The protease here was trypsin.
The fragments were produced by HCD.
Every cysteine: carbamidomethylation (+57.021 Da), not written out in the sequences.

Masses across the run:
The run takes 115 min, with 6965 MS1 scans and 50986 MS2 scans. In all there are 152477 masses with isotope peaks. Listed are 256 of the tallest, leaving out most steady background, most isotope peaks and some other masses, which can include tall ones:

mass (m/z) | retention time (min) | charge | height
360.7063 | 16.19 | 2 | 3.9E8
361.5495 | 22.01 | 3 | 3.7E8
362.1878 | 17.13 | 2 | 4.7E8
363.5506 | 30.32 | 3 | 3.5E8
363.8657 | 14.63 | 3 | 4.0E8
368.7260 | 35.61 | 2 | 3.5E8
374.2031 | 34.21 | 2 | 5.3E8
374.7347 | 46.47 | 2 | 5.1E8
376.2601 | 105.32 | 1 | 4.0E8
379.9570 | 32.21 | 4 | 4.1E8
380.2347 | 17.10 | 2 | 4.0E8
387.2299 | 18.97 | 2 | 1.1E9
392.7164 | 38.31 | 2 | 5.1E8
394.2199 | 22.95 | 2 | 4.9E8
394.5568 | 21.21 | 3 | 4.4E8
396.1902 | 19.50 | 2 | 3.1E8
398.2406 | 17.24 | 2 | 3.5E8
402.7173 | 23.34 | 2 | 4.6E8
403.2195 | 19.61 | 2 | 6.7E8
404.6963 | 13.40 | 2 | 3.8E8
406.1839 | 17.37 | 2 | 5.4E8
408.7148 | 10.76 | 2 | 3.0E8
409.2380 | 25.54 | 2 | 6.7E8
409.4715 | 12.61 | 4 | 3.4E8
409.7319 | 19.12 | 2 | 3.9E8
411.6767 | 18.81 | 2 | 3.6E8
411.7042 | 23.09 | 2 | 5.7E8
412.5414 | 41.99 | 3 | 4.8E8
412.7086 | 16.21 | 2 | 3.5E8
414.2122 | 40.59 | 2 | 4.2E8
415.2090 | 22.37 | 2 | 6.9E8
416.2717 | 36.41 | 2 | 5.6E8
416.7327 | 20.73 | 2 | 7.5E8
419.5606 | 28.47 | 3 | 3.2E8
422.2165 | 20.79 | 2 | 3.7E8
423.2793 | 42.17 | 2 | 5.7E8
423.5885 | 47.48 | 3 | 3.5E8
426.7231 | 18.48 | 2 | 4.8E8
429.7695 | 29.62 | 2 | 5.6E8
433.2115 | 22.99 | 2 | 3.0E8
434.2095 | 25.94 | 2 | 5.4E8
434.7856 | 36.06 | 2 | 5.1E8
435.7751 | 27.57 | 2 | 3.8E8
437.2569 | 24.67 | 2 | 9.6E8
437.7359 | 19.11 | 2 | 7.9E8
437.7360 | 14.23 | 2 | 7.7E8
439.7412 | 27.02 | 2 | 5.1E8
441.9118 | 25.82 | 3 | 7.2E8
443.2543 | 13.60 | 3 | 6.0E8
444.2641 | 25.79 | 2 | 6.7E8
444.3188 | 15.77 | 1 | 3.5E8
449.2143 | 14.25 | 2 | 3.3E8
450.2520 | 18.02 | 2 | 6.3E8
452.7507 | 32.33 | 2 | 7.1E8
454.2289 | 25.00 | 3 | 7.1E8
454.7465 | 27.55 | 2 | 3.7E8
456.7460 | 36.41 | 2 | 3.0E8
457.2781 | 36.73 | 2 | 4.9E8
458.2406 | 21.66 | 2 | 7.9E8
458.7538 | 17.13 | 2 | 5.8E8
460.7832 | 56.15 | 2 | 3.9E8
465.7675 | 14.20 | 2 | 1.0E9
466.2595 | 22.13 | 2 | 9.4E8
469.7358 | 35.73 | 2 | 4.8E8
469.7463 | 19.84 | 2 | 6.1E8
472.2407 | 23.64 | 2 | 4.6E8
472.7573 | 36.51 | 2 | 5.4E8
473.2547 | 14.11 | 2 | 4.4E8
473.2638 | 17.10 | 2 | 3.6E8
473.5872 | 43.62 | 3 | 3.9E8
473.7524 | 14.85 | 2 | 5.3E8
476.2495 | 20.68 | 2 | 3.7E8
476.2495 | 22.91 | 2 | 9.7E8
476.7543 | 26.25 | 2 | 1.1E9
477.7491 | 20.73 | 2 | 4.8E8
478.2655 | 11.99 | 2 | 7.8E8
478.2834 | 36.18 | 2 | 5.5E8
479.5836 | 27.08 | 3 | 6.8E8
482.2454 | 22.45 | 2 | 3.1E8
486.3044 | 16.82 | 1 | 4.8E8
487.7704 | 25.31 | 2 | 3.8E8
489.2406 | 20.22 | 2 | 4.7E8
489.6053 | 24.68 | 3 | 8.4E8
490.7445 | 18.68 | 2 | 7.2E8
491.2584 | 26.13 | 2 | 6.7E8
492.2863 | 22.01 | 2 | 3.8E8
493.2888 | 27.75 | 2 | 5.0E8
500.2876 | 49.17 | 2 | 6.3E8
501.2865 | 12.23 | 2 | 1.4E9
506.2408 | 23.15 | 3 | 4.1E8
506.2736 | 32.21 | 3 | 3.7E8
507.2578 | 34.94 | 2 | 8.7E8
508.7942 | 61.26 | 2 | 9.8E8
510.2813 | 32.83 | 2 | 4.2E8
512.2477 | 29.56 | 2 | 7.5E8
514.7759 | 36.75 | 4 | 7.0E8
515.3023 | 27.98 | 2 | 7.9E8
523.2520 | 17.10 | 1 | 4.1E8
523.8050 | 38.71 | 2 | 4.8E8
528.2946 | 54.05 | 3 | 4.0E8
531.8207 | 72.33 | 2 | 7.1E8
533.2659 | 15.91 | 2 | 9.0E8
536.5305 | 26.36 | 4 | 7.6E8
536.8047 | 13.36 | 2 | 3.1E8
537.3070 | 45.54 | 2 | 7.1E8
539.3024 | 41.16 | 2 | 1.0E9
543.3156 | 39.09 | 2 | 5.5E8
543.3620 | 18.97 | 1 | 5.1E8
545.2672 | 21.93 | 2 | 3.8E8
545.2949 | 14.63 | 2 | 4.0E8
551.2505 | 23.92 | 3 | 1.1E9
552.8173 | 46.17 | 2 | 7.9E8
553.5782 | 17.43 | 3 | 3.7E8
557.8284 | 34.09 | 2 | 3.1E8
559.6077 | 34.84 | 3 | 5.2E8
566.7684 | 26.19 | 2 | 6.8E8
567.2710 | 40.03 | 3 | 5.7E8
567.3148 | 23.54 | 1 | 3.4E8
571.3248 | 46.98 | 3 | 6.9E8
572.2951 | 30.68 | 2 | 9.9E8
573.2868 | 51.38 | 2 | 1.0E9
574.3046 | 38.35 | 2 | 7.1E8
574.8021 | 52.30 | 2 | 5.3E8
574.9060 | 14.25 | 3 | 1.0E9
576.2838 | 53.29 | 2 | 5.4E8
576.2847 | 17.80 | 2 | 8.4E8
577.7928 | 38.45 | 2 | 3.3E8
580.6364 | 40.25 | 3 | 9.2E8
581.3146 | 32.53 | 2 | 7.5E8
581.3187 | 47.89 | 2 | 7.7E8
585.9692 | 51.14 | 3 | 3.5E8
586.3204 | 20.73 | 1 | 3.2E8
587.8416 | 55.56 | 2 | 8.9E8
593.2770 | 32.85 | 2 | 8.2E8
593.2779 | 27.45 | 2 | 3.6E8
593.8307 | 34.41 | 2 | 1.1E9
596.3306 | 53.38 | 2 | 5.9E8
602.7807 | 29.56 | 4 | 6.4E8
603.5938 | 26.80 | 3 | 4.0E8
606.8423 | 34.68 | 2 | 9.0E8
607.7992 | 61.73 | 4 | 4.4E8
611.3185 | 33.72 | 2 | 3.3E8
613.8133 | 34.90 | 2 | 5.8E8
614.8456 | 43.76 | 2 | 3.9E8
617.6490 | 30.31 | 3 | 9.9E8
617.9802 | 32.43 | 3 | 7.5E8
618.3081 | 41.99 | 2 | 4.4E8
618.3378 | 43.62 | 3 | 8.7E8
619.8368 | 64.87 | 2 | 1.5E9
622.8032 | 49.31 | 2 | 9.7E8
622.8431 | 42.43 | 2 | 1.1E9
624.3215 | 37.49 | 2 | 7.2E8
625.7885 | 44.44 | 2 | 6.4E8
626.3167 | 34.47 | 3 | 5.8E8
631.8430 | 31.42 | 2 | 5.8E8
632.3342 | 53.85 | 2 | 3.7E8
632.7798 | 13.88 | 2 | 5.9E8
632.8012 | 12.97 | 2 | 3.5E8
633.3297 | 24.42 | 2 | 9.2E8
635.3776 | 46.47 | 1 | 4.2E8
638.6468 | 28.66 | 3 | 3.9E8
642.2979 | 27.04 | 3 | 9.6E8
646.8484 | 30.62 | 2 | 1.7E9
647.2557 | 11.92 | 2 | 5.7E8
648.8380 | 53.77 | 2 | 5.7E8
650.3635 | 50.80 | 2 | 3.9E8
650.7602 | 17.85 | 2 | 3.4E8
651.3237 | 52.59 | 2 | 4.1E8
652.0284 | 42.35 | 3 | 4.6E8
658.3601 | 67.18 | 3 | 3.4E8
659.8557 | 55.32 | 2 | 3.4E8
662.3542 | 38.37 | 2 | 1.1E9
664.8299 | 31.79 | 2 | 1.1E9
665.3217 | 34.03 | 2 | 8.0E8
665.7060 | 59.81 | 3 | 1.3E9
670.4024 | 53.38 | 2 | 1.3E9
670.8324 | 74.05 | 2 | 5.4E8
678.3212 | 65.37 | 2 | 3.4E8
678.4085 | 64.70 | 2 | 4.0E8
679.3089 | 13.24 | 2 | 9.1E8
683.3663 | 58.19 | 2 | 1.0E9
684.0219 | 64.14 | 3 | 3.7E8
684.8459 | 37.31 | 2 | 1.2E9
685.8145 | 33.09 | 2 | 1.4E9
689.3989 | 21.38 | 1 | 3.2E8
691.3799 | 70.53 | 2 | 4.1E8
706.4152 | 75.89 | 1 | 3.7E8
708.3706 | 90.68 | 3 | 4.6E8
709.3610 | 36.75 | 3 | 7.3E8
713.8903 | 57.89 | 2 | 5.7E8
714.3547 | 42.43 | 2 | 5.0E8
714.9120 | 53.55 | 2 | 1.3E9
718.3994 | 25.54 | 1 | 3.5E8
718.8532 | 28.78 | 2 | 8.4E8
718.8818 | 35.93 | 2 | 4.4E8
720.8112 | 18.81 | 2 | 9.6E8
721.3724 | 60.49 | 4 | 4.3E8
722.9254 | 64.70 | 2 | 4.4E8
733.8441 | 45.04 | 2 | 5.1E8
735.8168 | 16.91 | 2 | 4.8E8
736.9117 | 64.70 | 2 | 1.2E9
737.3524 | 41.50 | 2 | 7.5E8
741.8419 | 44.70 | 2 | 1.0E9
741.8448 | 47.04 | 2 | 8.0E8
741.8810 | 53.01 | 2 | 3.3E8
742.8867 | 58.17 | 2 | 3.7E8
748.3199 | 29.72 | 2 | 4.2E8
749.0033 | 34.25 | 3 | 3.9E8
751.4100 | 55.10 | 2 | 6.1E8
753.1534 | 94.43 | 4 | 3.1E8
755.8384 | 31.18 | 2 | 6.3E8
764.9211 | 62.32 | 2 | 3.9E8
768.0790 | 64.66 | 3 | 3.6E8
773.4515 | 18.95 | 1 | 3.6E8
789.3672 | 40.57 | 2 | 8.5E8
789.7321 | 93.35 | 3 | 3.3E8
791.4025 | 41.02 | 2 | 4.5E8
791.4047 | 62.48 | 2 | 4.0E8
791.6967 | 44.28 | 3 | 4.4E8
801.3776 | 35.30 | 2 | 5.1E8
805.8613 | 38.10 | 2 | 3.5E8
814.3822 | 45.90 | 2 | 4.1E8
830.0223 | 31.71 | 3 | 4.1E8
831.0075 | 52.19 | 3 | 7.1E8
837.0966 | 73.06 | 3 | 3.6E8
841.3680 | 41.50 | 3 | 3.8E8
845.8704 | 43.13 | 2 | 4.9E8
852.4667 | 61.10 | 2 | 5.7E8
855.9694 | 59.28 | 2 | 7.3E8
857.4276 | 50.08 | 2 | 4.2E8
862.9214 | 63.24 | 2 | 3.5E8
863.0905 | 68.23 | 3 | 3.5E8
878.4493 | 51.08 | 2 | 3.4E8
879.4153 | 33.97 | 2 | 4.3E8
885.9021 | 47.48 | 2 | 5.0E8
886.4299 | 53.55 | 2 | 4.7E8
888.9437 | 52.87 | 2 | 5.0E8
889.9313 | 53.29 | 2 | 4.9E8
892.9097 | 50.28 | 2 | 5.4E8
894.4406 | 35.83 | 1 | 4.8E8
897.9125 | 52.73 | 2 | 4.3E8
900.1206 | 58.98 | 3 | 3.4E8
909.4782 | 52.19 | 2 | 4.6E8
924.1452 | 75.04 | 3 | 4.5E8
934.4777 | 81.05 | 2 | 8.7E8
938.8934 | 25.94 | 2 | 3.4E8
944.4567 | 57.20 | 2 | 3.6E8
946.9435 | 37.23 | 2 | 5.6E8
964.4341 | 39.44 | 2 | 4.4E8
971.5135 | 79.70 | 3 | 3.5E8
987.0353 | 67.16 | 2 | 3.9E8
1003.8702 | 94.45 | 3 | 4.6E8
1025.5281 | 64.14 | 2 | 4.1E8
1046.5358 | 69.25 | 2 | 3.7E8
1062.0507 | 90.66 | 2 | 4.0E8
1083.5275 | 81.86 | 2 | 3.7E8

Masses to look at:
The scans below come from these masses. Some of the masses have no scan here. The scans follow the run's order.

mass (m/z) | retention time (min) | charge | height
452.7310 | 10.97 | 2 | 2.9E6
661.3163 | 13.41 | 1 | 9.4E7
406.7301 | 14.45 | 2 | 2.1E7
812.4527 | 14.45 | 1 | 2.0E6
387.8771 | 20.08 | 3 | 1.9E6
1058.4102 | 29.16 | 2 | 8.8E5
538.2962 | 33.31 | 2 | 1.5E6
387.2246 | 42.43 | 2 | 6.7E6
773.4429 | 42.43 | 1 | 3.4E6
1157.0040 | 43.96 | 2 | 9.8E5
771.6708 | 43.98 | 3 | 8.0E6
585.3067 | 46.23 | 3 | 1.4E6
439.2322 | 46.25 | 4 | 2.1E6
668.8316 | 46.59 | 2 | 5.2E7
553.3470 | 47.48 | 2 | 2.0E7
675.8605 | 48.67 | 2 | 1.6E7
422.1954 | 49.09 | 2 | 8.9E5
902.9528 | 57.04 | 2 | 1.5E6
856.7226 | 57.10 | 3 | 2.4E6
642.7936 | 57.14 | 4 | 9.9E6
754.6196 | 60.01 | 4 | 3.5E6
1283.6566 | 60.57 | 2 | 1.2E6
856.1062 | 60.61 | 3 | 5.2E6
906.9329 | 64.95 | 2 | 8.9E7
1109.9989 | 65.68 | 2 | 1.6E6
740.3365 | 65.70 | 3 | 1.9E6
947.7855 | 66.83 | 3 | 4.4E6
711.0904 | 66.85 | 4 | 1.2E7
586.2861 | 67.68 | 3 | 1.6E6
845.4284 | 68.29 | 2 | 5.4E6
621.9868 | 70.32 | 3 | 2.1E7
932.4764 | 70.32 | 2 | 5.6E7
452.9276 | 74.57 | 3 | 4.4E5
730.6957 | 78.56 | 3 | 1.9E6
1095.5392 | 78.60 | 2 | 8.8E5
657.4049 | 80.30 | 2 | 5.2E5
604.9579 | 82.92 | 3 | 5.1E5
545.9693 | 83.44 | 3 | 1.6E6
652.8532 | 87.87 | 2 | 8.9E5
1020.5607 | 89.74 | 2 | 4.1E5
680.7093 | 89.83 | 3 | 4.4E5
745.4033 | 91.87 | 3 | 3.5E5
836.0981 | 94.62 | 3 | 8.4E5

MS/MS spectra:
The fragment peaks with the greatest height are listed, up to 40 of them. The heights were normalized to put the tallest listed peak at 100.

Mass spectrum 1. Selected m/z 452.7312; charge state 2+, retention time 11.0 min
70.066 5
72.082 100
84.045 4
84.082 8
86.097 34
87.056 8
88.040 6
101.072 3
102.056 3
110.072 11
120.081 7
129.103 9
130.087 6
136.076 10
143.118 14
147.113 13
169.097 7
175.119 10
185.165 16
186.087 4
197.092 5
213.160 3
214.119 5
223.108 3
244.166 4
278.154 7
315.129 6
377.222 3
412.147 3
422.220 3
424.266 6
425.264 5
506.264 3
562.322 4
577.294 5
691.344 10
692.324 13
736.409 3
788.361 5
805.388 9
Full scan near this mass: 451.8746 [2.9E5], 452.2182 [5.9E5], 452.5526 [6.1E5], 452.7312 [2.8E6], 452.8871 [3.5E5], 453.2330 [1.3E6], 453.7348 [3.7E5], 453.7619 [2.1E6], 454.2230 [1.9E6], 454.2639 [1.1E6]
Fragment assignments: y1 (147.113) | y2 (278.154) | y3 (377.222) | y4 (506.264) | y6 (691.344) | y7 (805.388) | b2 (214.119) | y1-H2O (129.103) | y1-NH3 (130.087) | y7-NH3 (788.361) | b2-NH3 (197.092) | int(GQ) (186.087) | int(GQE) (315.129) | immonium V (72.082) | immonium E-H2O (84.045) | immonium K-NH3 (84.082) | immonium N (87.056) | immonium Q (101.072) | immonium E (102.056)
Plausible peptides:
* VNGQEVMK	99%

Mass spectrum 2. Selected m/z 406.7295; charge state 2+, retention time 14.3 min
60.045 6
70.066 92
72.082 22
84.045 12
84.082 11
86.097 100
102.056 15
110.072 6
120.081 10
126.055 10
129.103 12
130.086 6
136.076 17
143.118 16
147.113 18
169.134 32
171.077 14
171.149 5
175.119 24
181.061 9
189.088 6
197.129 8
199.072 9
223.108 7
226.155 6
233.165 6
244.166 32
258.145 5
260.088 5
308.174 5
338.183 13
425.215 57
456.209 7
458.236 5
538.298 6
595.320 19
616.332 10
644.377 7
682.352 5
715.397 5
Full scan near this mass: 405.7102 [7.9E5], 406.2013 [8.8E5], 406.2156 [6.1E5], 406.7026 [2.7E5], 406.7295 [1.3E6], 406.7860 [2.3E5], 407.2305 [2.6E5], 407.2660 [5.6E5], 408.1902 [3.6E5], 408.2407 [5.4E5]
Fragment assignments: y1 (147.113) | y2 (244.166) | y6 (616.332) | y7 (715.397) | b2 (197.129) | b5 (456.209) | y1-H2O (129.103) | y1-NH3 (130.086) | y2-H2O (226.155) | a2 (169.134) | int(SGD) (260.088) | immonium S (60.045) | immonium P (70.066) | immonium V (72.082) | immonium K-NH3 (84.082) | immonium L/I (86.097)
Plausible peptides:
* PVSGDIPK	99%

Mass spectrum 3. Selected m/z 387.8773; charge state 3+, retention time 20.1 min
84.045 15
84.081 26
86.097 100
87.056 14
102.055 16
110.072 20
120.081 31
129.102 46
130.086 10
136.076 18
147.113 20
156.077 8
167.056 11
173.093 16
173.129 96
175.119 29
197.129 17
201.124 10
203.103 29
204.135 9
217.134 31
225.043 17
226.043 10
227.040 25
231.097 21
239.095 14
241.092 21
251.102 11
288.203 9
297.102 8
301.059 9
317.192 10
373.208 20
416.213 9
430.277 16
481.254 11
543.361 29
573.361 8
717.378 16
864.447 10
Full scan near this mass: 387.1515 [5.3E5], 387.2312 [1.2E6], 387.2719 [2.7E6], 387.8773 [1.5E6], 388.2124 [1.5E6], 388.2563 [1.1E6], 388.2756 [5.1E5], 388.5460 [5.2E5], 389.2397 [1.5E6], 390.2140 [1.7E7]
Fragment assignments: y1 (147.113) | y3 (373.208) | y6 (717.378) | y7 (864.447) | y8 2+ (481.254) | b2 (201.124) | y1-H2O (129.102) | y1-NH3 (130.086) | a2 (173.129) | immonium E-H2O (84.045) | immonium K-NH3 (84.081) | immonium L/I (86.097) | immonium E (102.055) | immonium F (120.081)
Plausible peptides:
* SIPFSEKPEK	99%

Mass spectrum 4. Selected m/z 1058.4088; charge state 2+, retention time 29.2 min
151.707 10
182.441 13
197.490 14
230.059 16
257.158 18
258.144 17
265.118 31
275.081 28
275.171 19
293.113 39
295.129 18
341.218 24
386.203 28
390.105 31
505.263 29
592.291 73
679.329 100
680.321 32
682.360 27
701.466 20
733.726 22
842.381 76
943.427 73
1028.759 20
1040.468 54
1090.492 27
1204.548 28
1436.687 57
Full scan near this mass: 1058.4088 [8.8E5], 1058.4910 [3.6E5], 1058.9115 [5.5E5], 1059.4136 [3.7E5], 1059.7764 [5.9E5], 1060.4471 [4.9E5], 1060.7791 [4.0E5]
Fragment assignments: y2 (275.171) | y4 (505.263) | y5 (592.291) | y6 (679.329) | y7 (842.381) | y8 (943.427) | y9 (1090.492) | y10 (1204.548) | b2 (293.113) | y2-H2O (257.158) | y2-NH3 (258.144) | y3-H2O (386.203) | a2 (265.118) | int(CN) (275.081) | int(CND) (390.105)
Plausible peptides:
* YECNDDDNFTYSSTEQK	99%

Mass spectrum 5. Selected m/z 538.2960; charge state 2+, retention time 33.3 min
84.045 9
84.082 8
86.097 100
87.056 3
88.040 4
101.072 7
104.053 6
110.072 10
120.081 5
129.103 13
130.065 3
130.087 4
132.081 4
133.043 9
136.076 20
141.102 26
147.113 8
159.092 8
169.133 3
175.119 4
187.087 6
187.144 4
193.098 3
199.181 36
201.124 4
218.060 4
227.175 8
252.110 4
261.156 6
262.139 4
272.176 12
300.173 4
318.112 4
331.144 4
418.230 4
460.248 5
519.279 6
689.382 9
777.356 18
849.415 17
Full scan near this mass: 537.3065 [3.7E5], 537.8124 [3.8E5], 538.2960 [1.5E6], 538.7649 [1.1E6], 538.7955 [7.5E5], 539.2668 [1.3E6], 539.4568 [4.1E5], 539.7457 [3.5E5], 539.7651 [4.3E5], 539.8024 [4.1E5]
Fragment assignments: y1 (147.113) | y2 (262.139) | y4 (418.230) | y5 (519.279) | y7 (689.382) | y8 (849.415) | b2 (227.175) | y1-H2O (129.103) | y1-NH3 (130.087) | a2 (199.181) | int(CG) (218.060) | int(ICG) (331.144) | immonium K-NH3 (84.082) | immonium L/I (86.097) | immonium D (88.040) | immonium C(cam) (133.043)
Plausible peptides:
* LICGLTGVDK	99%

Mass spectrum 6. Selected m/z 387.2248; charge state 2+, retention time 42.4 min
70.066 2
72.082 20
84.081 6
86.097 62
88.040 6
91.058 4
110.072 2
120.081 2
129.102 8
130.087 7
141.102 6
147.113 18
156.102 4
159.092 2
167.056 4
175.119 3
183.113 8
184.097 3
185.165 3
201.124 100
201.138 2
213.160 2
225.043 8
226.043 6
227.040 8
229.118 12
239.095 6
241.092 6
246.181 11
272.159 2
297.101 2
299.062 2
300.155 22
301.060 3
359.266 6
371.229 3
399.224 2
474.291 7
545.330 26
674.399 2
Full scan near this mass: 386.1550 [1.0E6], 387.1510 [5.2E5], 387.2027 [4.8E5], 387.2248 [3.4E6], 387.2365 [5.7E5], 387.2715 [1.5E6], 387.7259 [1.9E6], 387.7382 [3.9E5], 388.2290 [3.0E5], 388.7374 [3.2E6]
Fragment assignments: y1 (147.113) | y2 (246.181) | y3 (359.266) | y4 (474.291) | y5 (545.330) | b2 (229.118) | b3 (300.155) | y1-H2O (129.102) | y1-NH3 (130.087) | a1 (88.040) | a2 (201.124) | a3 (272.159) | int(LV-CO) (185.165) | int(LV) (213.160) | int(ADLV) (399.224) | immonium V (72.082) | immonium K-NH3 (84.081) | immonium L/I (86.097)
Plausible peptides:
* DLADLVK	98%

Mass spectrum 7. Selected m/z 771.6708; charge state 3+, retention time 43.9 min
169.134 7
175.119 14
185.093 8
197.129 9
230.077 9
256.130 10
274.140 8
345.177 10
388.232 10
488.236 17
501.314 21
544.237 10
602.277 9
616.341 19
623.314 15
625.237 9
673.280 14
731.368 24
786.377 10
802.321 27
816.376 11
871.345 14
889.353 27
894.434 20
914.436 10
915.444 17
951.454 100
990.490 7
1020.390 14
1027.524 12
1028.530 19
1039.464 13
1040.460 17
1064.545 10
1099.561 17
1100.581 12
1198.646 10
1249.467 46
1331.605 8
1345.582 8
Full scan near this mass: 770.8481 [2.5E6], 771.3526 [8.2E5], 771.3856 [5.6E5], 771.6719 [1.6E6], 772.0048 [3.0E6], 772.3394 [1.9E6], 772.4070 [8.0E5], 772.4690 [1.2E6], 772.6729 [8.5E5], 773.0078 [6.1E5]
Fragment assignments: y1 (175.119) | y4 (388.232) | y5 (501.314) | y6 (616.341) | y7 (731.368) | y8 (894.434) | y9 (951.454) | y10 (1064.545) | b4 (544.237) | b5 (673.280) | b6 (802.321) | b7 (889.353) | b8 (1020.390) | b10 (1249.467) | b10 2+ (625.237) | b7-H2O (871.345) | int(ND) (230.077)
Plausible peptides:
* REEEEESMNDIGYDDLGGVR	99%

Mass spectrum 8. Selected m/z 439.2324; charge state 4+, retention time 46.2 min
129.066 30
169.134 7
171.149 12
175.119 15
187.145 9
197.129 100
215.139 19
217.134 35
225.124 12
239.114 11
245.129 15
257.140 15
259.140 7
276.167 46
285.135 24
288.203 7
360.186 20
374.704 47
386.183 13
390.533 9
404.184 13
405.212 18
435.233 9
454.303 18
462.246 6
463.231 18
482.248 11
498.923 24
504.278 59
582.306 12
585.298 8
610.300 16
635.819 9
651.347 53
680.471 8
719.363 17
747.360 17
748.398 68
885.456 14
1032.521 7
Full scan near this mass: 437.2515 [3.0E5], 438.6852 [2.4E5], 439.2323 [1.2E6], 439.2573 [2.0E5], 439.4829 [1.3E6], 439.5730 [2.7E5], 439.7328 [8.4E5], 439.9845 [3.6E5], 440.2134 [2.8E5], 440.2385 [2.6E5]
Fragment assignments: y1 (175.119) | y2 (276.167) | y3 (405.212) | y4 (504.278) | y5 (651.347) | y6 (748.398) | y6 2+ (374.704) | y7 (885.456) | y8 (1032.521) | y9 2+ (585.298) | y9 3+ (390.533) | y10 2+ (635.819) | b7 2+ (435.233) | y2-NH3 (259.140) | b2-H2O (225.124) | a2 (215.139) | int(PF-CO) (217.134) | int(TH) (239.114) | int(PF) (245.129) | int(HF-CO) (257.140) | int(HF) (285.135) | int(THF) (386.183)
Plausible peptides:
* EIQLTHFHPFVETR	99%

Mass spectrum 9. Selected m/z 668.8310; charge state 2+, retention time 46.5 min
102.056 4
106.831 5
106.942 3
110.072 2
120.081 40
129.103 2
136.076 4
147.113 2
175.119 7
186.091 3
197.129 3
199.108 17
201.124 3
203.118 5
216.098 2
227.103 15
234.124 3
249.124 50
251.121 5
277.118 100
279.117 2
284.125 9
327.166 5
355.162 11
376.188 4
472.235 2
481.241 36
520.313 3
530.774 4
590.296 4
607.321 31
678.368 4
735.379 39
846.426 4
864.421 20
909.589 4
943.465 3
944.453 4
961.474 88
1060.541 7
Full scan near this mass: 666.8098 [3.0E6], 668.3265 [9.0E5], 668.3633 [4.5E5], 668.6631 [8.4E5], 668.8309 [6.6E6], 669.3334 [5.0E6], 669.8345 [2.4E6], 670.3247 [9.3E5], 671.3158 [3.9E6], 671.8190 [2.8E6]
Fragment assignments: y1 (175.119) | y5 (607.321) | y7 (735.379) | y8 (864.421) | y9 (961.474) | y9 2+ (481.241) | y10 (1060.541) | y10 2+ (530.774) | b2 (277.118) | b3 (376.188) | y5-NH3 (590.296) | y9-H2O (943.465) | y9-NH3 (944.453) | y9-H2O 2+ (472.235) | a2 (249.124) | int(VP) (197.129) | int(PE-CO) (199.108) | int(PE) (227.103) | int(PEG) (284.125) | int(PEGA) (355.162) | immonium E (102.056) | immonium F (120.081)
Plausible peptides:
* FEVPEGAPSFTR	99%

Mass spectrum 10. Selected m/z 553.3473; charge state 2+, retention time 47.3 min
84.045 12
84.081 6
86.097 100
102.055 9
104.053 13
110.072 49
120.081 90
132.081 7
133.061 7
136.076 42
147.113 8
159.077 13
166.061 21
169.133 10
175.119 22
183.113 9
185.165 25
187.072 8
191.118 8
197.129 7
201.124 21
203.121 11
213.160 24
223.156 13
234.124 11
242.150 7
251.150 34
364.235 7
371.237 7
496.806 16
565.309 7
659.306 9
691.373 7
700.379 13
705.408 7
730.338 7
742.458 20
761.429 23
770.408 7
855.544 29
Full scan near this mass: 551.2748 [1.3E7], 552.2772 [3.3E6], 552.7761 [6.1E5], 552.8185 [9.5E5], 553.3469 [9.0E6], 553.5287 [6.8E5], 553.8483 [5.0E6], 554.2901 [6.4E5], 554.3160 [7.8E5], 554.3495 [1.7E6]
Fragment assignments: y1 (175.119) | y6 (742.458) | y7 (855.544) | y8 2+ (496.806) | b2 (251.150) | b3 (364.235) | a2 (223.156) | immonium Q-NH3 (84.045) | immonium L/I (86.097) | immonium H (110.072)
Plausible peptides:
* IHLQLVNIR	98%

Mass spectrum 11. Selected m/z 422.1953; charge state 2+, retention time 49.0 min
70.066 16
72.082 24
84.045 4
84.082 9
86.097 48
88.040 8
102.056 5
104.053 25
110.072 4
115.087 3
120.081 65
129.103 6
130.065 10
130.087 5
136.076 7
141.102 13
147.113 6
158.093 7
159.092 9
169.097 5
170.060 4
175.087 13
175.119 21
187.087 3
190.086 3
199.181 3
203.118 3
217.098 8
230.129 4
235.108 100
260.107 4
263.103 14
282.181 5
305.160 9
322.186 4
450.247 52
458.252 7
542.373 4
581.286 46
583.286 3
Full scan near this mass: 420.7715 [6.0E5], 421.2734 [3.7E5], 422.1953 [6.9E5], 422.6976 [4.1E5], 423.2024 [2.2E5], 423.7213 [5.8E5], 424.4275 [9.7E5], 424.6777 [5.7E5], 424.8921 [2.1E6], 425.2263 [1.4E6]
Fragment assignments: y1 (175.119) | y2 (322.186) | y4 (450.247) | y5 (581.286) | b2 (263.103) | y1-NH3 (158.093) | y2-NH3 (305.160) | a1 (88.040) | a2 (235.108) | int(MGA) (260.107) | immonium M (104.053) | immonium F (120.081)
Plausible peptides:
* DFMGAFR	95%

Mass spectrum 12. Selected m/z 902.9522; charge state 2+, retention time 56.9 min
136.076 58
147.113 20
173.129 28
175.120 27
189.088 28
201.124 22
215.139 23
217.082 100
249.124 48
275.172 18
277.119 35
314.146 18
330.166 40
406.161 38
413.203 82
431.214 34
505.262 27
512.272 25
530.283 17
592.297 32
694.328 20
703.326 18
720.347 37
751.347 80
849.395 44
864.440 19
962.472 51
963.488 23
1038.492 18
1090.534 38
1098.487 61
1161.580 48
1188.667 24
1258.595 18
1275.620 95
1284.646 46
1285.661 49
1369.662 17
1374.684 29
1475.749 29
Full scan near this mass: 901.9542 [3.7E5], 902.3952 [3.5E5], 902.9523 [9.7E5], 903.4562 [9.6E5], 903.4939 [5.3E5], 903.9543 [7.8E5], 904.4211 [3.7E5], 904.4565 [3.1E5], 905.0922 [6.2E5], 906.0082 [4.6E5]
Fragment assignments: y1 (147.113) | y2 (275.172) | y4 (505.262) | y5 (592.297) | y6 (720.347) | y7 (849.395) | y8 (962.472) | y9 (1090.534) | y10 (1161.580) | y11 (1275.620) | y12 (1374.684) | b2 (217.082) | b3 (330.166) | b4 (431.214) | b5 (530.283) | y6-NH3 (703.326) | y11-NH3 (1258.595) | b4-H2O (413.203) | b5-H2O (512.272) | a2 (189.088) | int(TV-CO) (173.129) | int(TV) (201.124) | int(IT) (215.139) | int(NAQ) (314.146)
Plausible peptides:
* SEITVNAQLEQSTEQK	99%

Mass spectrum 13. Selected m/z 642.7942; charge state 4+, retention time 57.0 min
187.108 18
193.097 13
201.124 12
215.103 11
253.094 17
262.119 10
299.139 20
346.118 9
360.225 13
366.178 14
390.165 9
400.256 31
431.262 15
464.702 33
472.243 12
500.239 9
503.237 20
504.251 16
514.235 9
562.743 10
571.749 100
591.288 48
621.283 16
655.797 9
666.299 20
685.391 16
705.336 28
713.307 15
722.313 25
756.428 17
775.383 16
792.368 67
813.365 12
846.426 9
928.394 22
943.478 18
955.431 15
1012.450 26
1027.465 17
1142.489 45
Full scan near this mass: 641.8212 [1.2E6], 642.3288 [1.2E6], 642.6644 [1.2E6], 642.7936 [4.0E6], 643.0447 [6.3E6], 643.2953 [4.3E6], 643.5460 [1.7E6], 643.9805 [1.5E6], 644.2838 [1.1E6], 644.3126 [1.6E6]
Fragment assignments: y3 (360.225) | y4 (431.262) | y5 (591.288) | y6 (705.336) | y7 (792.368) | y8 (955.431) | y9 (1012.450) | b2 (253.094) | b3 (366.178) | b4 (503.237) | b5 (666.299) | b6 (813.365) | b7 (928.394) | b7 2+ (464.702) | b8 (1027.465) | b8 2+ (514.235) | b9 (1142.489) | b9 2+ (571.749) | b10 2+ (621.283) | b12 2+ (722.313) | b18 3+ (713.307) | b9-H2O 2+ (562.743) | b11-H2O 2+ (655.797) | int(VS) (187.108) | int(DV) (215.103) | int(NCA) (346.118)
Plausible peptides:
* DHLHYFDVDVSDLGYSNCANVK	99%

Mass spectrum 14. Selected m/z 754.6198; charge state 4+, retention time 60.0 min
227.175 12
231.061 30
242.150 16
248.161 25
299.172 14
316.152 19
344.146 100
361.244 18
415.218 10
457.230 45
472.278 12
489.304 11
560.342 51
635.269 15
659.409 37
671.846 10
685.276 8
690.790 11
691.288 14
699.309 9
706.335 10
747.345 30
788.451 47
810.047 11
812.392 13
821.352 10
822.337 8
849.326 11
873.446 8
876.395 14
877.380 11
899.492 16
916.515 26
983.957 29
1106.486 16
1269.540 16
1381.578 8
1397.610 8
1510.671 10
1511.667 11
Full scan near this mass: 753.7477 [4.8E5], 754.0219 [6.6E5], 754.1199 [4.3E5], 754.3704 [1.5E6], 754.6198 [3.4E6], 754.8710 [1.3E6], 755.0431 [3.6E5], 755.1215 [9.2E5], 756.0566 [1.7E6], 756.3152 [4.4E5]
Fragment assignments: y2 (248.161) | y3 (361.244) | y4 (489.304) | y5 (560.342) | y6 (659.409) | y7 (788.451) | y8 (916.515) | b2 (231.061) | b3 (344.146) | b4 (457.230) | b17 2+ (983.957) | y4-NH3 (472.278) | y8-NH3 (899.492) | a3 (316.152) | int(LI) (227.175) | int(IQ) (242.150) | int(VAQ) (299.172)
Plausible peptides:
* DDLIIQYGNLHHGNFNDMQEVAQITK at M+2	90%

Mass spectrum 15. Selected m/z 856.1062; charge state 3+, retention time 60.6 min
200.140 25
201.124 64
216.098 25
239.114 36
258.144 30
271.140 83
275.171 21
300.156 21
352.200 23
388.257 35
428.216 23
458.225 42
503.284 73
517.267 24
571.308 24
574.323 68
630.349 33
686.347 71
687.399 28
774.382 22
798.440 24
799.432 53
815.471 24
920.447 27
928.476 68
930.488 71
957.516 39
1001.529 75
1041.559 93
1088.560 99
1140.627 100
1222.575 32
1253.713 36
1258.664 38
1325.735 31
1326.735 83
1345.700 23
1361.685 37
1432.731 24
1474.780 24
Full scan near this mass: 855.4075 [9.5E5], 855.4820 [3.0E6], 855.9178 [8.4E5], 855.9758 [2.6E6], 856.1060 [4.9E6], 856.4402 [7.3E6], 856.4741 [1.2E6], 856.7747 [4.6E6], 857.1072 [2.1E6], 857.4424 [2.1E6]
Fragment assignments: y2 (275.171) | y3 (388.257) | y4 (503.284) | y5 (574.323) | y6 (687.399) | y7 (815.471) | y8 (930.488) | y9 (1001.529) | y10 (1088.560) | y12 (1258.664) | y13 (1345.700) | y14 (1432.731) | b2 (201.124) | b5 (517.267) | b9 (920.447) | y2-NH3 (258.144) | y7-NH3 (798.440) | b8-H2O (774.382) | int(TN) (216.098) | int(ADQL) (428.216)
Plausible peptides:
* TVTNTAGFQLTSSGLSADQLADLQK	99%
Looks chimeric with: LGESAIVIELPEGEVR (2+, m/z 855.97): b3 (300.156) | b5 (458.225) | b6 (571.308) | y6 (686.347) | y7 (799.432) | y8 (928.476) | y9 (1041.559) | y10 (1140.627) | y11 (1253.713)

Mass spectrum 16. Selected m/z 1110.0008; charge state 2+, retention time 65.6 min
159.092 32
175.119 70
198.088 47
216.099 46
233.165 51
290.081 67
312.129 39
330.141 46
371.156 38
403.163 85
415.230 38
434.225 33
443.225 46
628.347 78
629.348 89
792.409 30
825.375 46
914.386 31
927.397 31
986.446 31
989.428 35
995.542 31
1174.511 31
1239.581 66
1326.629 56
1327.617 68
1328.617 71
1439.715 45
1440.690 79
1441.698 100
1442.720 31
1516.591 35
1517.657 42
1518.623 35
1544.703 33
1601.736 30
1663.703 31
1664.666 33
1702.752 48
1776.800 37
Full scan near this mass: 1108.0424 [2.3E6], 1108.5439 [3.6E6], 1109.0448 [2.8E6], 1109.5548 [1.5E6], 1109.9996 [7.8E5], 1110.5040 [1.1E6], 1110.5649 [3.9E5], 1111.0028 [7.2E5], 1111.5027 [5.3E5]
Fragment assignments: y1 (175.119) | y3 (434.225) | y6 (825.375) | y9 (1174.511) | y12 (1544.703) | y13 (1601.736) | y14 (1702.752) | b2 (290.081) | b3 (403.163)
Plausible peptides:
* CELITGELQAYDMPYVCR at M+1	99%

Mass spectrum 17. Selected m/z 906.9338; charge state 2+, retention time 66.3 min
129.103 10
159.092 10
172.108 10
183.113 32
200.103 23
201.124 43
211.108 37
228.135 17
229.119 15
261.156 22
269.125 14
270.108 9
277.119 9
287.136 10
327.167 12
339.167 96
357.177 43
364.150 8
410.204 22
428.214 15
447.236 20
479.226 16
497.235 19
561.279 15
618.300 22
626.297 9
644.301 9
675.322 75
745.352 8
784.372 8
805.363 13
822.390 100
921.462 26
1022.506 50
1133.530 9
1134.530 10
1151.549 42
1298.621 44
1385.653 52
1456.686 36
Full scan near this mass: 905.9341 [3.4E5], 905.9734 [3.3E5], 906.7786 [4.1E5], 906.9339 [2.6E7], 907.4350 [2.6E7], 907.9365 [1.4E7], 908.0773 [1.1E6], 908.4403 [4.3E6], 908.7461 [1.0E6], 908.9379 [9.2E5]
Fragment assignments: y2 (261.156) | y3 (447.236) | y4 (561.279) | y5 (618.300) | y6 (675.322) | y7 (822.390) | y8 (921.462) | y9 (1022.506) | y10 (1151.549) | y11 (1298.621) | y12 (1385.653) | y13 (1456.686) | b2 (229.119) | b3 (357.177) | b4 (428.214) | y1-H2O (129.103) | y7-NH3 (805.363) | y10-H2O (1133.530) | y10-NH3 (1134.530) | b2-H2O (211.108) | b3-H2O (339.167) | b4-H2O (410.204) | b5-H2O (497.235) | b6-H2O (644.301) | a2 (201.124) | int(QA-CO) (172.108) | int(QA) (200.103) | int(VQ) (228.135) | int(QAS-H2O) (269.125) | int(FE) (277.119) | int(QAS) (287.136) | int(SFE) (364.150) | immonium W (159.092)
Plausible peptides:
* EVQASFETVFGGNWNK	99%

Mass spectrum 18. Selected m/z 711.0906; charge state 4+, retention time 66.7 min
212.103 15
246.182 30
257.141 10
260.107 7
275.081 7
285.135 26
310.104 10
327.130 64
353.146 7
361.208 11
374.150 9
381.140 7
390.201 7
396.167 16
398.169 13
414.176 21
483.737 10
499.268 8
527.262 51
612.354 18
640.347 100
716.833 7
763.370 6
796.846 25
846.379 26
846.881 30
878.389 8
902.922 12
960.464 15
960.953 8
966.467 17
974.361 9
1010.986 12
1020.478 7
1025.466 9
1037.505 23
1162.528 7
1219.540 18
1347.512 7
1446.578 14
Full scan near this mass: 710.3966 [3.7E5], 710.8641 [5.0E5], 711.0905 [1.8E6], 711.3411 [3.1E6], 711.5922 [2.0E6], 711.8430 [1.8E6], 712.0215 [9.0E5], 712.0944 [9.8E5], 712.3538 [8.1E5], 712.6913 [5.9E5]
Fragment assignments: y2 (246.182) | y3 (361.208) | y6 (763.370) | y7 (878.389) | y8 (1025.466) | y9 (1162.528) | y10 (1219.540) | y12 2+ (716.833) | y13 2+ (796.846) | y14 2+ (846.379) | y15 2+ (902.922) | b2 (285.135) | b3 (414.176) | b4 (527.262) | b5 (640.347) | b8 (966.467) | b8 2+ (483.737) | b9 (1037.505) | b3-H2O (396.167) | b9-NH3 (1020.478) | a2 (257.141) | a4 (499.268) | a5 (612.354) | int(PN) (212.103) | int(VC) (260.107) | int(CN) (275.081) | int(PND) (327.130) | int(VCN) (374.150) | int(FEL) (390.201) | int(PNDA) (398.169) | y14 2+ isotope (846.881)
Plausible peptides:
* HFELLPNDAIVCNVGHFDCEIDVK	99%

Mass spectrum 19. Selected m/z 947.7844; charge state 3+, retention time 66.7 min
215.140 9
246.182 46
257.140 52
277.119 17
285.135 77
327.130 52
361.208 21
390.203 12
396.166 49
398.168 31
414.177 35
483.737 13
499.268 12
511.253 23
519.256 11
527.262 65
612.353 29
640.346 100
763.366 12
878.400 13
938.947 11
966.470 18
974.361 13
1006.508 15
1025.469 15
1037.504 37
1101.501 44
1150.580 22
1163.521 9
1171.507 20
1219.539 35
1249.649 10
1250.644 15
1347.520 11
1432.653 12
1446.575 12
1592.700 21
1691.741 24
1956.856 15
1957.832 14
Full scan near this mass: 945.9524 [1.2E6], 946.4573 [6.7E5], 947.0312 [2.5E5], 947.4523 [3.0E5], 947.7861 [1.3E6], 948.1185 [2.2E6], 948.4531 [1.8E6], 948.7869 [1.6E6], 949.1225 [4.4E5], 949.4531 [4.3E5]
The same neutral mass as scan 18, in a different charge state and at about the same time. Recurring here: scan 18's b8 2+, b9, y2, y3, y6, y7, y8 and y10.
Fragment assignments: y2 (246.182) | y3 (361.208) | y6 (763.366) | y7 (878.400) | y8 (1025.469) | y10 (1219.539) | y12 (1432.653) | y14 (1691.741) | y19 2+ (1101.501) | b2 (285.135) | b3 (414.177) | b4 (527.262) | b5 (640.346) | b8 (966.470) | b8 2+ (483.737) | b9 (1037.504) | b9 2+ (519.256) | b10 (1150.580) | b11 (1249.649) | b3-H2O (396.166) | a2 (257.140) | a4 (499.268) | a5 (612.353) | int(FE) (277.119) | int(PND) (327.130) | int(FEL) (390.203) | int(PNDA) (398.168) | int(PNDAI) (511.253) | b11 isotope (1250.644)
Plausible peptides:
* HFELLPNDAIVCNVGHFDCEIDVK	99%

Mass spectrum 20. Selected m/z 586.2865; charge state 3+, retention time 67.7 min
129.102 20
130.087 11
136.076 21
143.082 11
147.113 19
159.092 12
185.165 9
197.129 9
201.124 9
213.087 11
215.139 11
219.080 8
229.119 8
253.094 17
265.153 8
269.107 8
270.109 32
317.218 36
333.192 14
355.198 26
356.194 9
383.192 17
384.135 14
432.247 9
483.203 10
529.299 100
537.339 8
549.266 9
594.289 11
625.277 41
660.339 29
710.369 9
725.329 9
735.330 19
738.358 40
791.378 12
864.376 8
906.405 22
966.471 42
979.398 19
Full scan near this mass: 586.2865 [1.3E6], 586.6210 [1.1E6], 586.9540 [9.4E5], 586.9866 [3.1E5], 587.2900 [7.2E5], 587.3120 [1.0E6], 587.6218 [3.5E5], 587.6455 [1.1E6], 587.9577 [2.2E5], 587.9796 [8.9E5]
Fragment assignments: y1 (147.113) | y3 (317.218) | y4 (432.247) | y5 (529.299) | y5 2+ (265.153) | y6 (660.339) | y7 (791.378) | y8 (906.405) | b2 (143.082) | b6 (625.277) | b7 (738.358) | b9 (966.471) | y1-H2O (129.102) | y1-NH3 (130.087) | a7 (710.369) | int(DI-CO) (201.124) | int(PD) (213.087) | int(DI) (229.119) | int(HD) (253.094) | int(MH) (269.107) | int(PDG) (270.109) | int(PDGI) (383.192) | int(MHD) (384.135) | int(VMHD) (483.203)
Plausible peptides:
* AAVMHDILDMMPDGIK	99%

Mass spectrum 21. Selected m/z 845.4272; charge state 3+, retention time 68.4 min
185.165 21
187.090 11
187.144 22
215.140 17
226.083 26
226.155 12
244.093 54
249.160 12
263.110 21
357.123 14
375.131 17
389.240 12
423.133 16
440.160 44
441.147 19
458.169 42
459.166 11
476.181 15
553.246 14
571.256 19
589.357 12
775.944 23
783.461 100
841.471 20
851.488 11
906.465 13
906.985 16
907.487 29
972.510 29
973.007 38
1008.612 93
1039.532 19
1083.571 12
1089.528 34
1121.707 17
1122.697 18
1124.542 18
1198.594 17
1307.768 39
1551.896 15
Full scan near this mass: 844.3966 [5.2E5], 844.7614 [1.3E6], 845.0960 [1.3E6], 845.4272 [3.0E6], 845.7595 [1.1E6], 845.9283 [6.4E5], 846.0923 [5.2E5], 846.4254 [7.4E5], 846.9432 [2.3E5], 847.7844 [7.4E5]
Fragment assignments: y3 (389.240) | y5 (589.357) | y7 (783.461) | y9 (1008.612) | y12 (1307.768) | y15 2+ (775.944) | y16 2+ (841.471) | y17 2+ (906.985) | y18 2+ (972.510) | b2 (244.093) | b3 (375.131) | b4 (476.181) | b2-H2O (226.083) | b3-H2O (357.123) | b4-H2O (458.169) | b5-H2O (571.256) | int(TI-CO) (187.144) | int(TI) (215.140) | int(PK) (226.155) | y17 2+ isotope (907.487) | y18 2+ isotope (973.007)
Plausible peptides:
* ENMTIMMMGSVGEIPKPPTVLEK at M+2	99%

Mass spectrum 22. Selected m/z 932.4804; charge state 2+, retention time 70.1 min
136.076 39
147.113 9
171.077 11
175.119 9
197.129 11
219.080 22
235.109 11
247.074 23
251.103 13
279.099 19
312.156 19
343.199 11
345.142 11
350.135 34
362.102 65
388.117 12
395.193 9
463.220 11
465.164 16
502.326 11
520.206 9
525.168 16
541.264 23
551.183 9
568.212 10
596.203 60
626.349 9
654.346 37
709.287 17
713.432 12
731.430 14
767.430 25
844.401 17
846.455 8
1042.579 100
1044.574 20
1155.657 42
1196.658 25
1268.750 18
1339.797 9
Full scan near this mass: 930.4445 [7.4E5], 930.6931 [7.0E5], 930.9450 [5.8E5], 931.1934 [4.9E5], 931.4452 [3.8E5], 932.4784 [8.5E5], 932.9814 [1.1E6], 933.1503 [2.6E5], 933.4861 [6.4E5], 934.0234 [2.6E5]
Fragment assignments: y1 (147.113) | y4 (502.326) | y6 (731.430) | y7 (846.455) | y9 (1042.579) | y10 (1155.657) | y11 (1268.750) | y12 (1339.797) | b2 (247.074) | b3 (362.102) | b4 (525.168) | b5 (596.203) | b6 (709.287) | a2 (219.080) | a5 (568.212) | int(PV) (197.129) | int(YA) (235.109) | int(DY-CO) (251.103) | int(DY) (279.099) | int(PVD) (312.156) | int(TQL) (343.199) | int(DTQ) (345.142) | int(DYA) (350.135) | int(DYAI) (463.220) | int(PVDTQ) (541.264) | int(PVDTQL) (654.346) | immonium Y (136.076)
Plausible peptides:
* DMDYAILPVDTQLIEK	99%

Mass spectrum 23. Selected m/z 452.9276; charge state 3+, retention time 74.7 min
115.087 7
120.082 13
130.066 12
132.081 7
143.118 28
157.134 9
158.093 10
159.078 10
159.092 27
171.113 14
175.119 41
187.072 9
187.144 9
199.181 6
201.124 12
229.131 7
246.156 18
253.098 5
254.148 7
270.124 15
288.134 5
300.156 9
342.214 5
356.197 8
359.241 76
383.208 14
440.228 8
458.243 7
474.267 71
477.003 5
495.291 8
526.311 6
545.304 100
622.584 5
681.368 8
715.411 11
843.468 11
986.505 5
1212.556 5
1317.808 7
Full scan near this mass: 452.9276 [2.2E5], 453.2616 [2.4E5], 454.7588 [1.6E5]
Fragment assignments: y1 (175.119) | y2 (246.156) | y3 (359.241) | y4 (474.267) | y5 (545.304) | y7 (715.411) | y9 (843.468) | b2 (288.134) | y1-NH3 (158.093) | y2-NH3 (229.131) | y3-NH3 (342.214) | b2-H2O (270.124) | b3-H2O (383.208) | b7-H2O (681.368) | int(IG-CO) (143.118) | int(AD-CO) (159.078) | int(IG) (171.113) | int(AD) (187.072) | int(LAD) (300.156) | immonium W (159.092)
Plausible peptides:
* WTLIGAGLADLAR	99%

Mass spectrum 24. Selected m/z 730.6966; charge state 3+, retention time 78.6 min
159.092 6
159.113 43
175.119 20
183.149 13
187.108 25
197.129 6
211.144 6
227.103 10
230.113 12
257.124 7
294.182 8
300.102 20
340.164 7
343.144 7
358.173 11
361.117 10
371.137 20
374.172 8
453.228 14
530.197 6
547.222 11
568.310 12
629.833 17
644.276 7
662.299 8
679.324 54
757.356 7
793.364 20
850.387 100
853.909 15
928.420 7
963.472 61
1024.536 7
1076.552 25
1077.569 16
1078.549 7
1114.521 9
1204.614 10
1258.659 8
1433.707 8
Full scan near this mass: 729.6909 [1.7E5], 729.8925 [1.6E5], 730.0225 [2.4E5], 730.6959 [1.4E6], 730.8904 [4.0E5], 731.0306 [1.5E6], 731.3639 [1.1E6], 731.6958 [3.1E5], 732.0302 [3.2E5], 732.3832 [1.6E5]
Fragment assignments: y1 (175.119) | y3 (453.228) | y5 (679.324) | y5 2+ (340.164) | y6 (793.364) | y7 (850.387) | y8 (963.472) | y9 (1076.552) | y10 (1204.614) | b2 (187.108) | b5 (547.222) | b6 (644.276) | b7 (757.356) | b10 (1114.521) | y5-NH3 (662.299) | a2 (159.113) | int(PI-CO) (183.149) | int(PI) (211.144) | int(PE) (227.103) | int(TQ) (230.113) | int(QQ) (257.124) | int(TQQ) (358.173) | int(MDN) (361.117) | int(PEF) (374.172) | int(PITQQ) (568.310)
Plausible peptides:
* SVMDNPITQQLLGNPEFMR	99%

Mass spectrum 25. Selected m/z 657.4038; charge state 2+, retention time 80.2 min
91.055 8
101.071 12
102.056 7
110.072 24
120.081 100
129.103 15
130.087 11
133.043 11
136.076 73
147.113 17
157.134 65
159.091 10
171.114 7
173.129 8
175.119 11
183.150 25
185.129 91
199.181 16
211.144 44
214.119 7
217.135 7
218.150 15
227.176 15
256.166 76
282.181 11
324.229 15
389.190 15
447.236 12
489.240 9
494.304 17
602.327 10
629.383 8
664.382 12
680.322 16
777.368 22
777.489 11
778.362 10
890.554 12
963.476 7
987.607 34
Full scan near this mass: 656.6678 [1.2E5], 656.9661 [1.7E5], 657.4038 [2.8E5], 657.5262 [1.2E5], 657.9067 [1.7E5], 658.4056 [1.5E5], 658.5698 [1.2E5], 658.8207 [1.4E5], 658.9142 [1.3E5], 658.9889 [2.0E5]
Fragment assignments: y1 (147.113) | y2 (218.150) | y5 (664.382) | y7 (890.554) | y8 (987.607) | y8 2+ (494.304) | b2 (185.129) | b3 (256.166) | y1-H2O (129.103) | y1-NH3 (130.087) | a2 (157.134) | int(PI-CO) (183.150) | int(II-CO) (199.181) | int(PI) (211.144) | int(II) (227.176) | int(API) (282.181) | int(PII) (324.229) | int(IWF) (447.236) | immonium F (120.081) | immonium W (159.091)
Plausible peptides:
* ALAAPIIWFIAK	99%

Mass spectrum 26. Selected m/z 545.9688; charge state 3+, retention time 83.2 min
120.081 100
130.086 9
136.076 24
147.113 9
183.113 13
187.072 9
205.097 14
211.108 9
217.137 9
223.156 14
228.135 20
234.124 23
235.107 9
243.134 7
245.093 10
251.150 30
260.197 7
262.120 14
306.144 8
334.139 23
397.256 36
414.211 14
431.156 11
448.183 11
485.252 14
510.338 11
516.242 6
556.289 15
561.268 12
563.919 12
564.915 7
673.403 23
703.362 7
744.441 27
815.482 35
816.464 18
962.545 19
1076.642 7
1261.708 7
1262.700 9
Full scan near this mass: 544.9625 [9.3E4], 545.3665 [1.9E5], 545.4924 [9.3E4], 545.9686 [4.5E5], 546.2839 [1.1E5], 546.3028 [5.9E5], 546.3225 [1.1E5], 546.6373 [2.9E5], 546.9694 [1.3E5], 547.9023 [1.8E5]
Fragment assignments: y1 (147.113) | y2 (260.197) | y3 (397.256) | y4 (510.338) | y5 (673.403) | y6 (744.441) | y7 (815.482) | y8 (962.545) | y11 (1261.708) | b2 (228.135) | b5 (561.268) | y1-NH3 (130.086) | b2-NH3 (211.108) | b4-H2O (414.211) | int(GE) (187.072) | int(FG) (205.097) | int(IH-CO) (223.156) | int(NF-CO) (234.124) | int(AY) (235.107) | int(EI) (243.134) | int(IH) (251.150) | int(NF) (262.120) | int(AAY) (306.144) | int(FGE) (334.139) | int(NFGE) (448.183) | int(AYIH) (485.252) | immonium F (120.081) | immonium Y (136.076)
Plausible peptides:
* INFGEIFAAYIHIK	99%

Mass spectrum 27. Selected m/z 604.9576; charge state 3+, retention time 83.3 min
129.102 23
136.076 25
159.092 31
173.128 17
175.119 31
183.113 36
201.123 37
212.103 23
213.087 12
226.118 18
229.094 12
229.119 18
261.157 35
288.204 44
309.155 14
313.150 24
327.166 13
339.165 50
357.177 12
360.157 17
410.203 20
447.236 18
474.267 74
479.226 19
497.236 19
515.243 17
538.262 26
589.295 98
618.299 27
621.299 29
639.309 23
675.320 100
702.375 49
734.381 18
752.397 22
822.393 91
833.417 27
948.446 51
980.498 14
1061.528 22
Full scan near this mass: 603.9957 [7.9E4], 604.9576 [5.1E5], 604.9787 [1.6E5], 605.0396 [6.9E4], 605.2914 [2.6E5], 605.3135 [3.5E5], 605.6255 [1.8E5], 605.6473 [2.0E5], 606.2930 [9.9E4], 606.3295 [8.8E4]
Same neutral mass as scan 17, at another charge, but 17 min later. Shared peaks include scan 17's b2, b3, y2, y3, y5, y6 and y7.
Fragment assignments: y2 (261.157) | y3 (447.236) | y5 (618.299) | y6 (675.320) | y7 (822.393) | b2 (229.119) | b3 (357.177) | b5 (515.243) | y1-H2O (129.102) | y15-H2O 2+ (833.417) | b3-H2O (339.165) | b4-H2O (410.203) | b5-H2O (497.236) | a2 (201.123) | int(GGN) (229.094) | immonium W (159.092)
Plausible peptides:
* EVQASFETVFGGNWNK	99%

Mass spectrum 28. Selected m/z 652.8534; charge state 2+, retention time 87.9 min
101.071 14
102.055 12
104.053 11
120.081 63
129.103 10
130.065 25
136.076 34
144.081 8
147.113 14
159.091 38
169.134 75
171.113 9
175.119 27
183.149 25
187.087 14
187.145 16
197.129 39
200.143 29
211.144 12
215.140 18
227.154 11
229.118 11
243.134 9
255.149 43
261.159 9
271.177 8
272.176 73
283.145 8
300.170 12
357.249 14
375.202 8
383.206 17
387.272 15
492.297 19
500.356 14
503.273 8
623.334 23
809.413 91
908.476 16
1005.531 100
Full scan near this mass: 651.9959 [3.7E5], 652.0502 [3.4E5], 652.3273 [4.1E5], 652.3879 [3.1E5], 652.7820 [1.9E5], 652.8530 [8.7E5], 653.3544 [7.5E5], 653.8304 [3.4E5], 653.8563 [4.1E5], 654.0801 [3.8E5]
Fragment assignments: y1 (175.119) | y4 (492.297) | y5 (623.334) | y6 (809.413) | y7 (908.476) | y8 (1005.531) | y8 2+ (503.273) | b2 (300.170) | y2-NH3 (271.177) | a2 (272.176) | int(PV-CO) (169.134) | int(LP-CO) (183.149) | int(PV) (197.129) | int(LP) (211.144) | int(FL) (261.159) | int(PVW) (383.206) | immonium M (104.053) | immonium F (120.081) | immonium W (159.091)
Plausible peptides:
* WLPVWMGFLR	99%

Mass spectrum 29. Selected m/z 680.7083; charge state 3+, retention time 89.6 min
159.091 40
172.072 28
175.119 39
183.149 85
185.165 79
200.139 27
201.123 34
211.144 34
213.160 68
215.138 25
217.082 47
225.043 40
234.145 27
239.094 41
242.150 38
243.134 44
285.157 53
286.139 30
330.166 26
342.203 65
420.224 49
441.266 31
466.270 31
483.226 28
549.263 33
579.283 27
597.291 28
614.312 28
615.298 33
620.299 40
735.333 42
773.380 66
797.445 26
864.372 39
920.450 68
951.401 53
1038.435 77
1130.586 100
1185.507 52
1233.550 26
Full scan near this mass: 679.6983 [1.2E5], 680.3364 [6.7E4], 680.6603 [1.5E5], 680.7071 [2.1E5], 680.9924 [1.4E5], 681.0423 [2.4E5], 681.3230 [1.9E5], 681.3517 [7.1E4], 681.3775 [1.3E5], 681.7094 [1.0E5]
Fragment assignments: y4 (466.270) | y7 (773.380) | y8 (920.450) | y10 (1130.586) | b2 (213.160) | b3 (342.203) | b4 (441.266) | b7 (797.445) | y2-H2O (200.139) | y2-NH3 (201.123) | a2 (185.165) | int(YTFA) (483.226)
Plausible peptides:
* VLEVLENIPIFGSYTFAK	90%

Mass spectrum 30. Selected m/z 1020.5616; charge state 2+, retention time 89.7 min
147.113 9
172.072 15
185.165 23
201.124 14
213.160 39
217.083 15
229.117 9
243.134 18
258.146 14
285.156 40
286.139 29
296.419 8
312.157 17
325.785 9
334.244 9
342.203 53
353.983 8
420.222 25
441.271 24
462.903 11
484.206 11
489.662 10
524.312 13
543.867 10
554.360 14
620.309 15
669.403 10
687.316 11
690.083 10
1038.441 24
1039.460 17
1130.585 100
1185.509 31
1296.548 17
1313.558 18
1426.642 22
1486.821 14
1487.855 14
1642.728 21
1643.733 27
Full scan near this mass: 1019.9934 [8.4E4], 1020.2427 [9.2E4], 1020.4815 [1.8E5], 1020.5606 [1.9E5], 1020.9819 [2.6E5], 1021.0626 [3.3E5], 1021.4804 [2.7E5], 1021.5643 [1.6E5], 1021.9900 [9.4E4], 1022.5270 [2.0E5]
Same neutral mass as scan 29, at another charge and at about the same time. Shared peaks include that scan's b2, b3, b4 and y10.
Fragment assignments: y1 (147.113) | y10 (1130.585) | b2 (213.160) | b3 (342.203) | b4 (441.271) | b5 (554.360) | y2-NH3 (201.124) | a2 (185.165)
Plausible peptides:
* VLEVLENIPIFGSYTFAK	90%
Looks chimeric with: NGLISEIQFSSEDAEWSK (2+, m/z 1020.48): b2 (172.072) | b3 (285.156) | y3 (420.222) | y9 (1038.441) | y10 (1185.509) | y11 (1313.558) | y12 (1426.642) | y14 (1642.728)

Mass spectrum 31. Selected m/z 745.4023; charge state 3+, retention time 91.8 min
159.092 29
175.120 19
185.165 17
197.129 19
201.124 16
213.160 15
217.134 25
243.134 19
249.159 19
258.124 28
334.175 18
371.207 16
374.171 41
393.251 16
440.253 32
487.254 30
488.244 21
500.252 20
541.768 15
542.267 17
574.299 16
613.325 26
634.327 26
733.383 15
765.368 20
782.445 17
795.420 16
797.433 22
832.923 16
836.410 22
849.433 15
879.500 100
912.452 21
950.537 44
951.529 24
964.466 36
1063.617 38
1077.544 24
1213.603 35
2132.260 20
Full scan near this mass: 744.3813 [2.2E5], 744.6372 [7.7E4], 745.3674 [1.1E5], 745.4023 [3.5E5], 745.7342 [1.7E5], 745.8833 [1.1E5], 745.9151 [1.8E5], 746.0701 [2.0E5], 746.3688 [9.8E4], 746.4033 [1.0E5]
Fragment assignments: y3 (393.251) | y3 2+ (197.129) | y6 (782.445) | y7 (879.500) | y7 2+ (440.253) | y8 (950.537) | y9 (1063.617) | b2 (258.124) | b3 (371.207) | b4 (500.252) | int(PFE) (374.171) | int(PFEL) (487.254) | int(PFELF) (634.327) | immonium W (159.092)
Plausible peptides:
* WALELGNSAGTALAPFELFVK	90%
Looks chimeric with: VLSLIQAWADAFR (2+, m/z 745.41): y1 (175.120) | b2 (213.160) | y6 (765.368) | y7 (836.410) | y8 (964.466) | y9 (1077.544)

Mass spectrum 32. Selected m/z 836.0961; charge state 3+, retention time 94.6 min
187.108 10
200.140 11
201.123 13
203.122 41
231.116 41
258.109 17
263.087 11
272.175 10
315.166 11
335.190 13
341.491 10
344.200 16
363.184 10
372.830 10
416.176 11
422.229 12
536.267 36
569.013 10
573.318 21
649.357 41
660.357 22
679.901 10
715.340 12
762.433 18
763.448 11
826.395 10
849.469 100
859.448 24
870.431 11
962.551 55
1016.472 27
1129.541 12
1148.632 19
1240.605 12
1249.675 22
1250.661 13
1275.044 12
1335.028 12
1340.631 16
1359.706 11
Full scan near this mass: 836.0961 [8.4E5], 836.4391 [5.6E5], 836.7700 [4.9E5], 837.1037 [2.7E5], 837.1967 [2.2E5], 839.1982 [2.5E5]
Fragment assignments: y3 (335.190) | y4 (422.229) | y5 (536.267) | y6 (649.357) | y7 (762.433) | y8 (849.469) | y9 (962.551) | y10 (1148.632) | y11 (1249.675) | b2 (231.116) | b3 (344.200) | b10 (1016.472) | a2 (203.122) | int(LS) (201.123) | int(AAD) (258.109) | int(INS) (315.166) | int(DTAQ) (416.176)
Plausible peptides:
* VMLAADTAQDLQTWLSLINSTSK	90%

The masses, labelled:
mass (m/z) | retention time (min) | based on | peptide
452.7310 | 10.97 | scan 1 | VNGQEVMK
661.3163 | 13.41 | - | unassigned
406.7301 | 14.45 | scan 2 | PVSGDIPK
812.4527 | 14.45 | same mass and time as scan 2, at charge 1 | PVSGDIPK
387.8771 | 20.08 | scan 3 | SIPFSEKPEK
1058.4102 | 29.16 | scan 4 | YECNDDDNFTYSSTEQK
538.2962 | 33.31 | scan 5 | LICGLTGVDK
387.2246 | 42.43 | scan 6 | DLADLVK
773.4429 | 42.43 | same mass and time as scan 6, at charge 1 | DLADLVK
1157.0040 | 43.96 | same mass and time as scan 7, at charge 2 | REEEEESMNDIGYDDLGGVR
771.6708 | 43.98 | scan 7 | REEEEESMNDIGYDDLGGVR
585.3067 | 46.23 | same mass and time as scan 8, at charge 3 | EIQLTHFHPFVETR
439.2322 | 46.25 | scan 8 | EIQLTHFHPFVETR
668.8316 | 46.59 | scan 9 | FEVPEGAPSFTR
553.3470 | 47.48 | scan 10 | IHLQLVNIR
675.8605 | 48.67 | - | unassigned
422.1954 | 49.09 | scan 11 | DFMGAFR
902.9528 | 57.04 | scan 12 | SEITVNAQLEQSTEQK
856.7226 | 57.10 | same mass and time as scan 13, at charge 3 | DHLHYFDVDVSDLGYSNCANVK
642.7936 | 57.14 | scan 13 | DHLHYFDVDVSDLGYSNCANVK
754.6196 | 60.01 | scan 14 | DDLIIQYGNLHHGNFNDMQEVAQITK at M+2
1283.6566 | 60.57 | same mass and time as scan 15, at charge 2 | TVTNTAGFQLTSSGLSADQLADLQK
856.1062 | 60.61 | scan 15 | TVTNTAGFQLTSSGLSADQLADLQK
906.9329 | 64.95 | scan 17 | EVQASFETVFGGNWNK
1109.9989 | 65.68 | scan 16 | CELITGELQAYDMPYVCR at M+1
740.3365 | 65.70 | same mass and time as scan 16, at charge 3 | CELITGELQAYDMPYVCR at M+1
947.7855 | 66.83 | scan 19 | HFELLPNDAIVCNVGHFDCEIDVK
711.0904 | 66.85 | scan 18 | HFELLPNDAIVCNVGHFDCEIDVK
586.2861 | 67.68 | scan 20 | AAVMHDILDMMPDGIK
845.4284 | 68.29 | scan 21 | ENMTIMMMGSVGEIPKPPTVLEK at M+2
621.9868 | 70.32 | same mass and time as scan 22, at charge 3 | DMDYAILPVDTQLIEK
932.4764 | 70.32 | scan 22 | DMDYAILPVDTQLIEK
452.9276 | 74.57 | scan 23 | WTLIGAGLADLAR
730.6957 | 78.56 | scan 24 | SVMDNPITQQLLGNPEFMR
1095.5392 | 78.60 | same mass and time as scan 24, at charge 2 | SVMDNPITQQLLGNPEFMR
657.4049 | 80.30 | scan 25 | ALAAPIIWFIAK
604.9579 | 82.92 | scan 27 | EVQASFETVFGGNWNK
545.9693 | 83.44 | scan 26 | INFGEIFAAYIHIK
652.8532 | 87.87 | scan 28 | WLPVWMGFLR
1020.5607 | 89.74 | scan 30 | VLEVLENIPIFGSYTFAK
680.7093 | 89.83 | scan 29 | VLEVLENIPIFGSYTFAK
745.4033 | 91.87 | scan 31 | WALELGNSAGTALAPFELFVK
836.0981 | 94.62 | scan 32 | VMLAADTAQDLQTWLSLINSTSK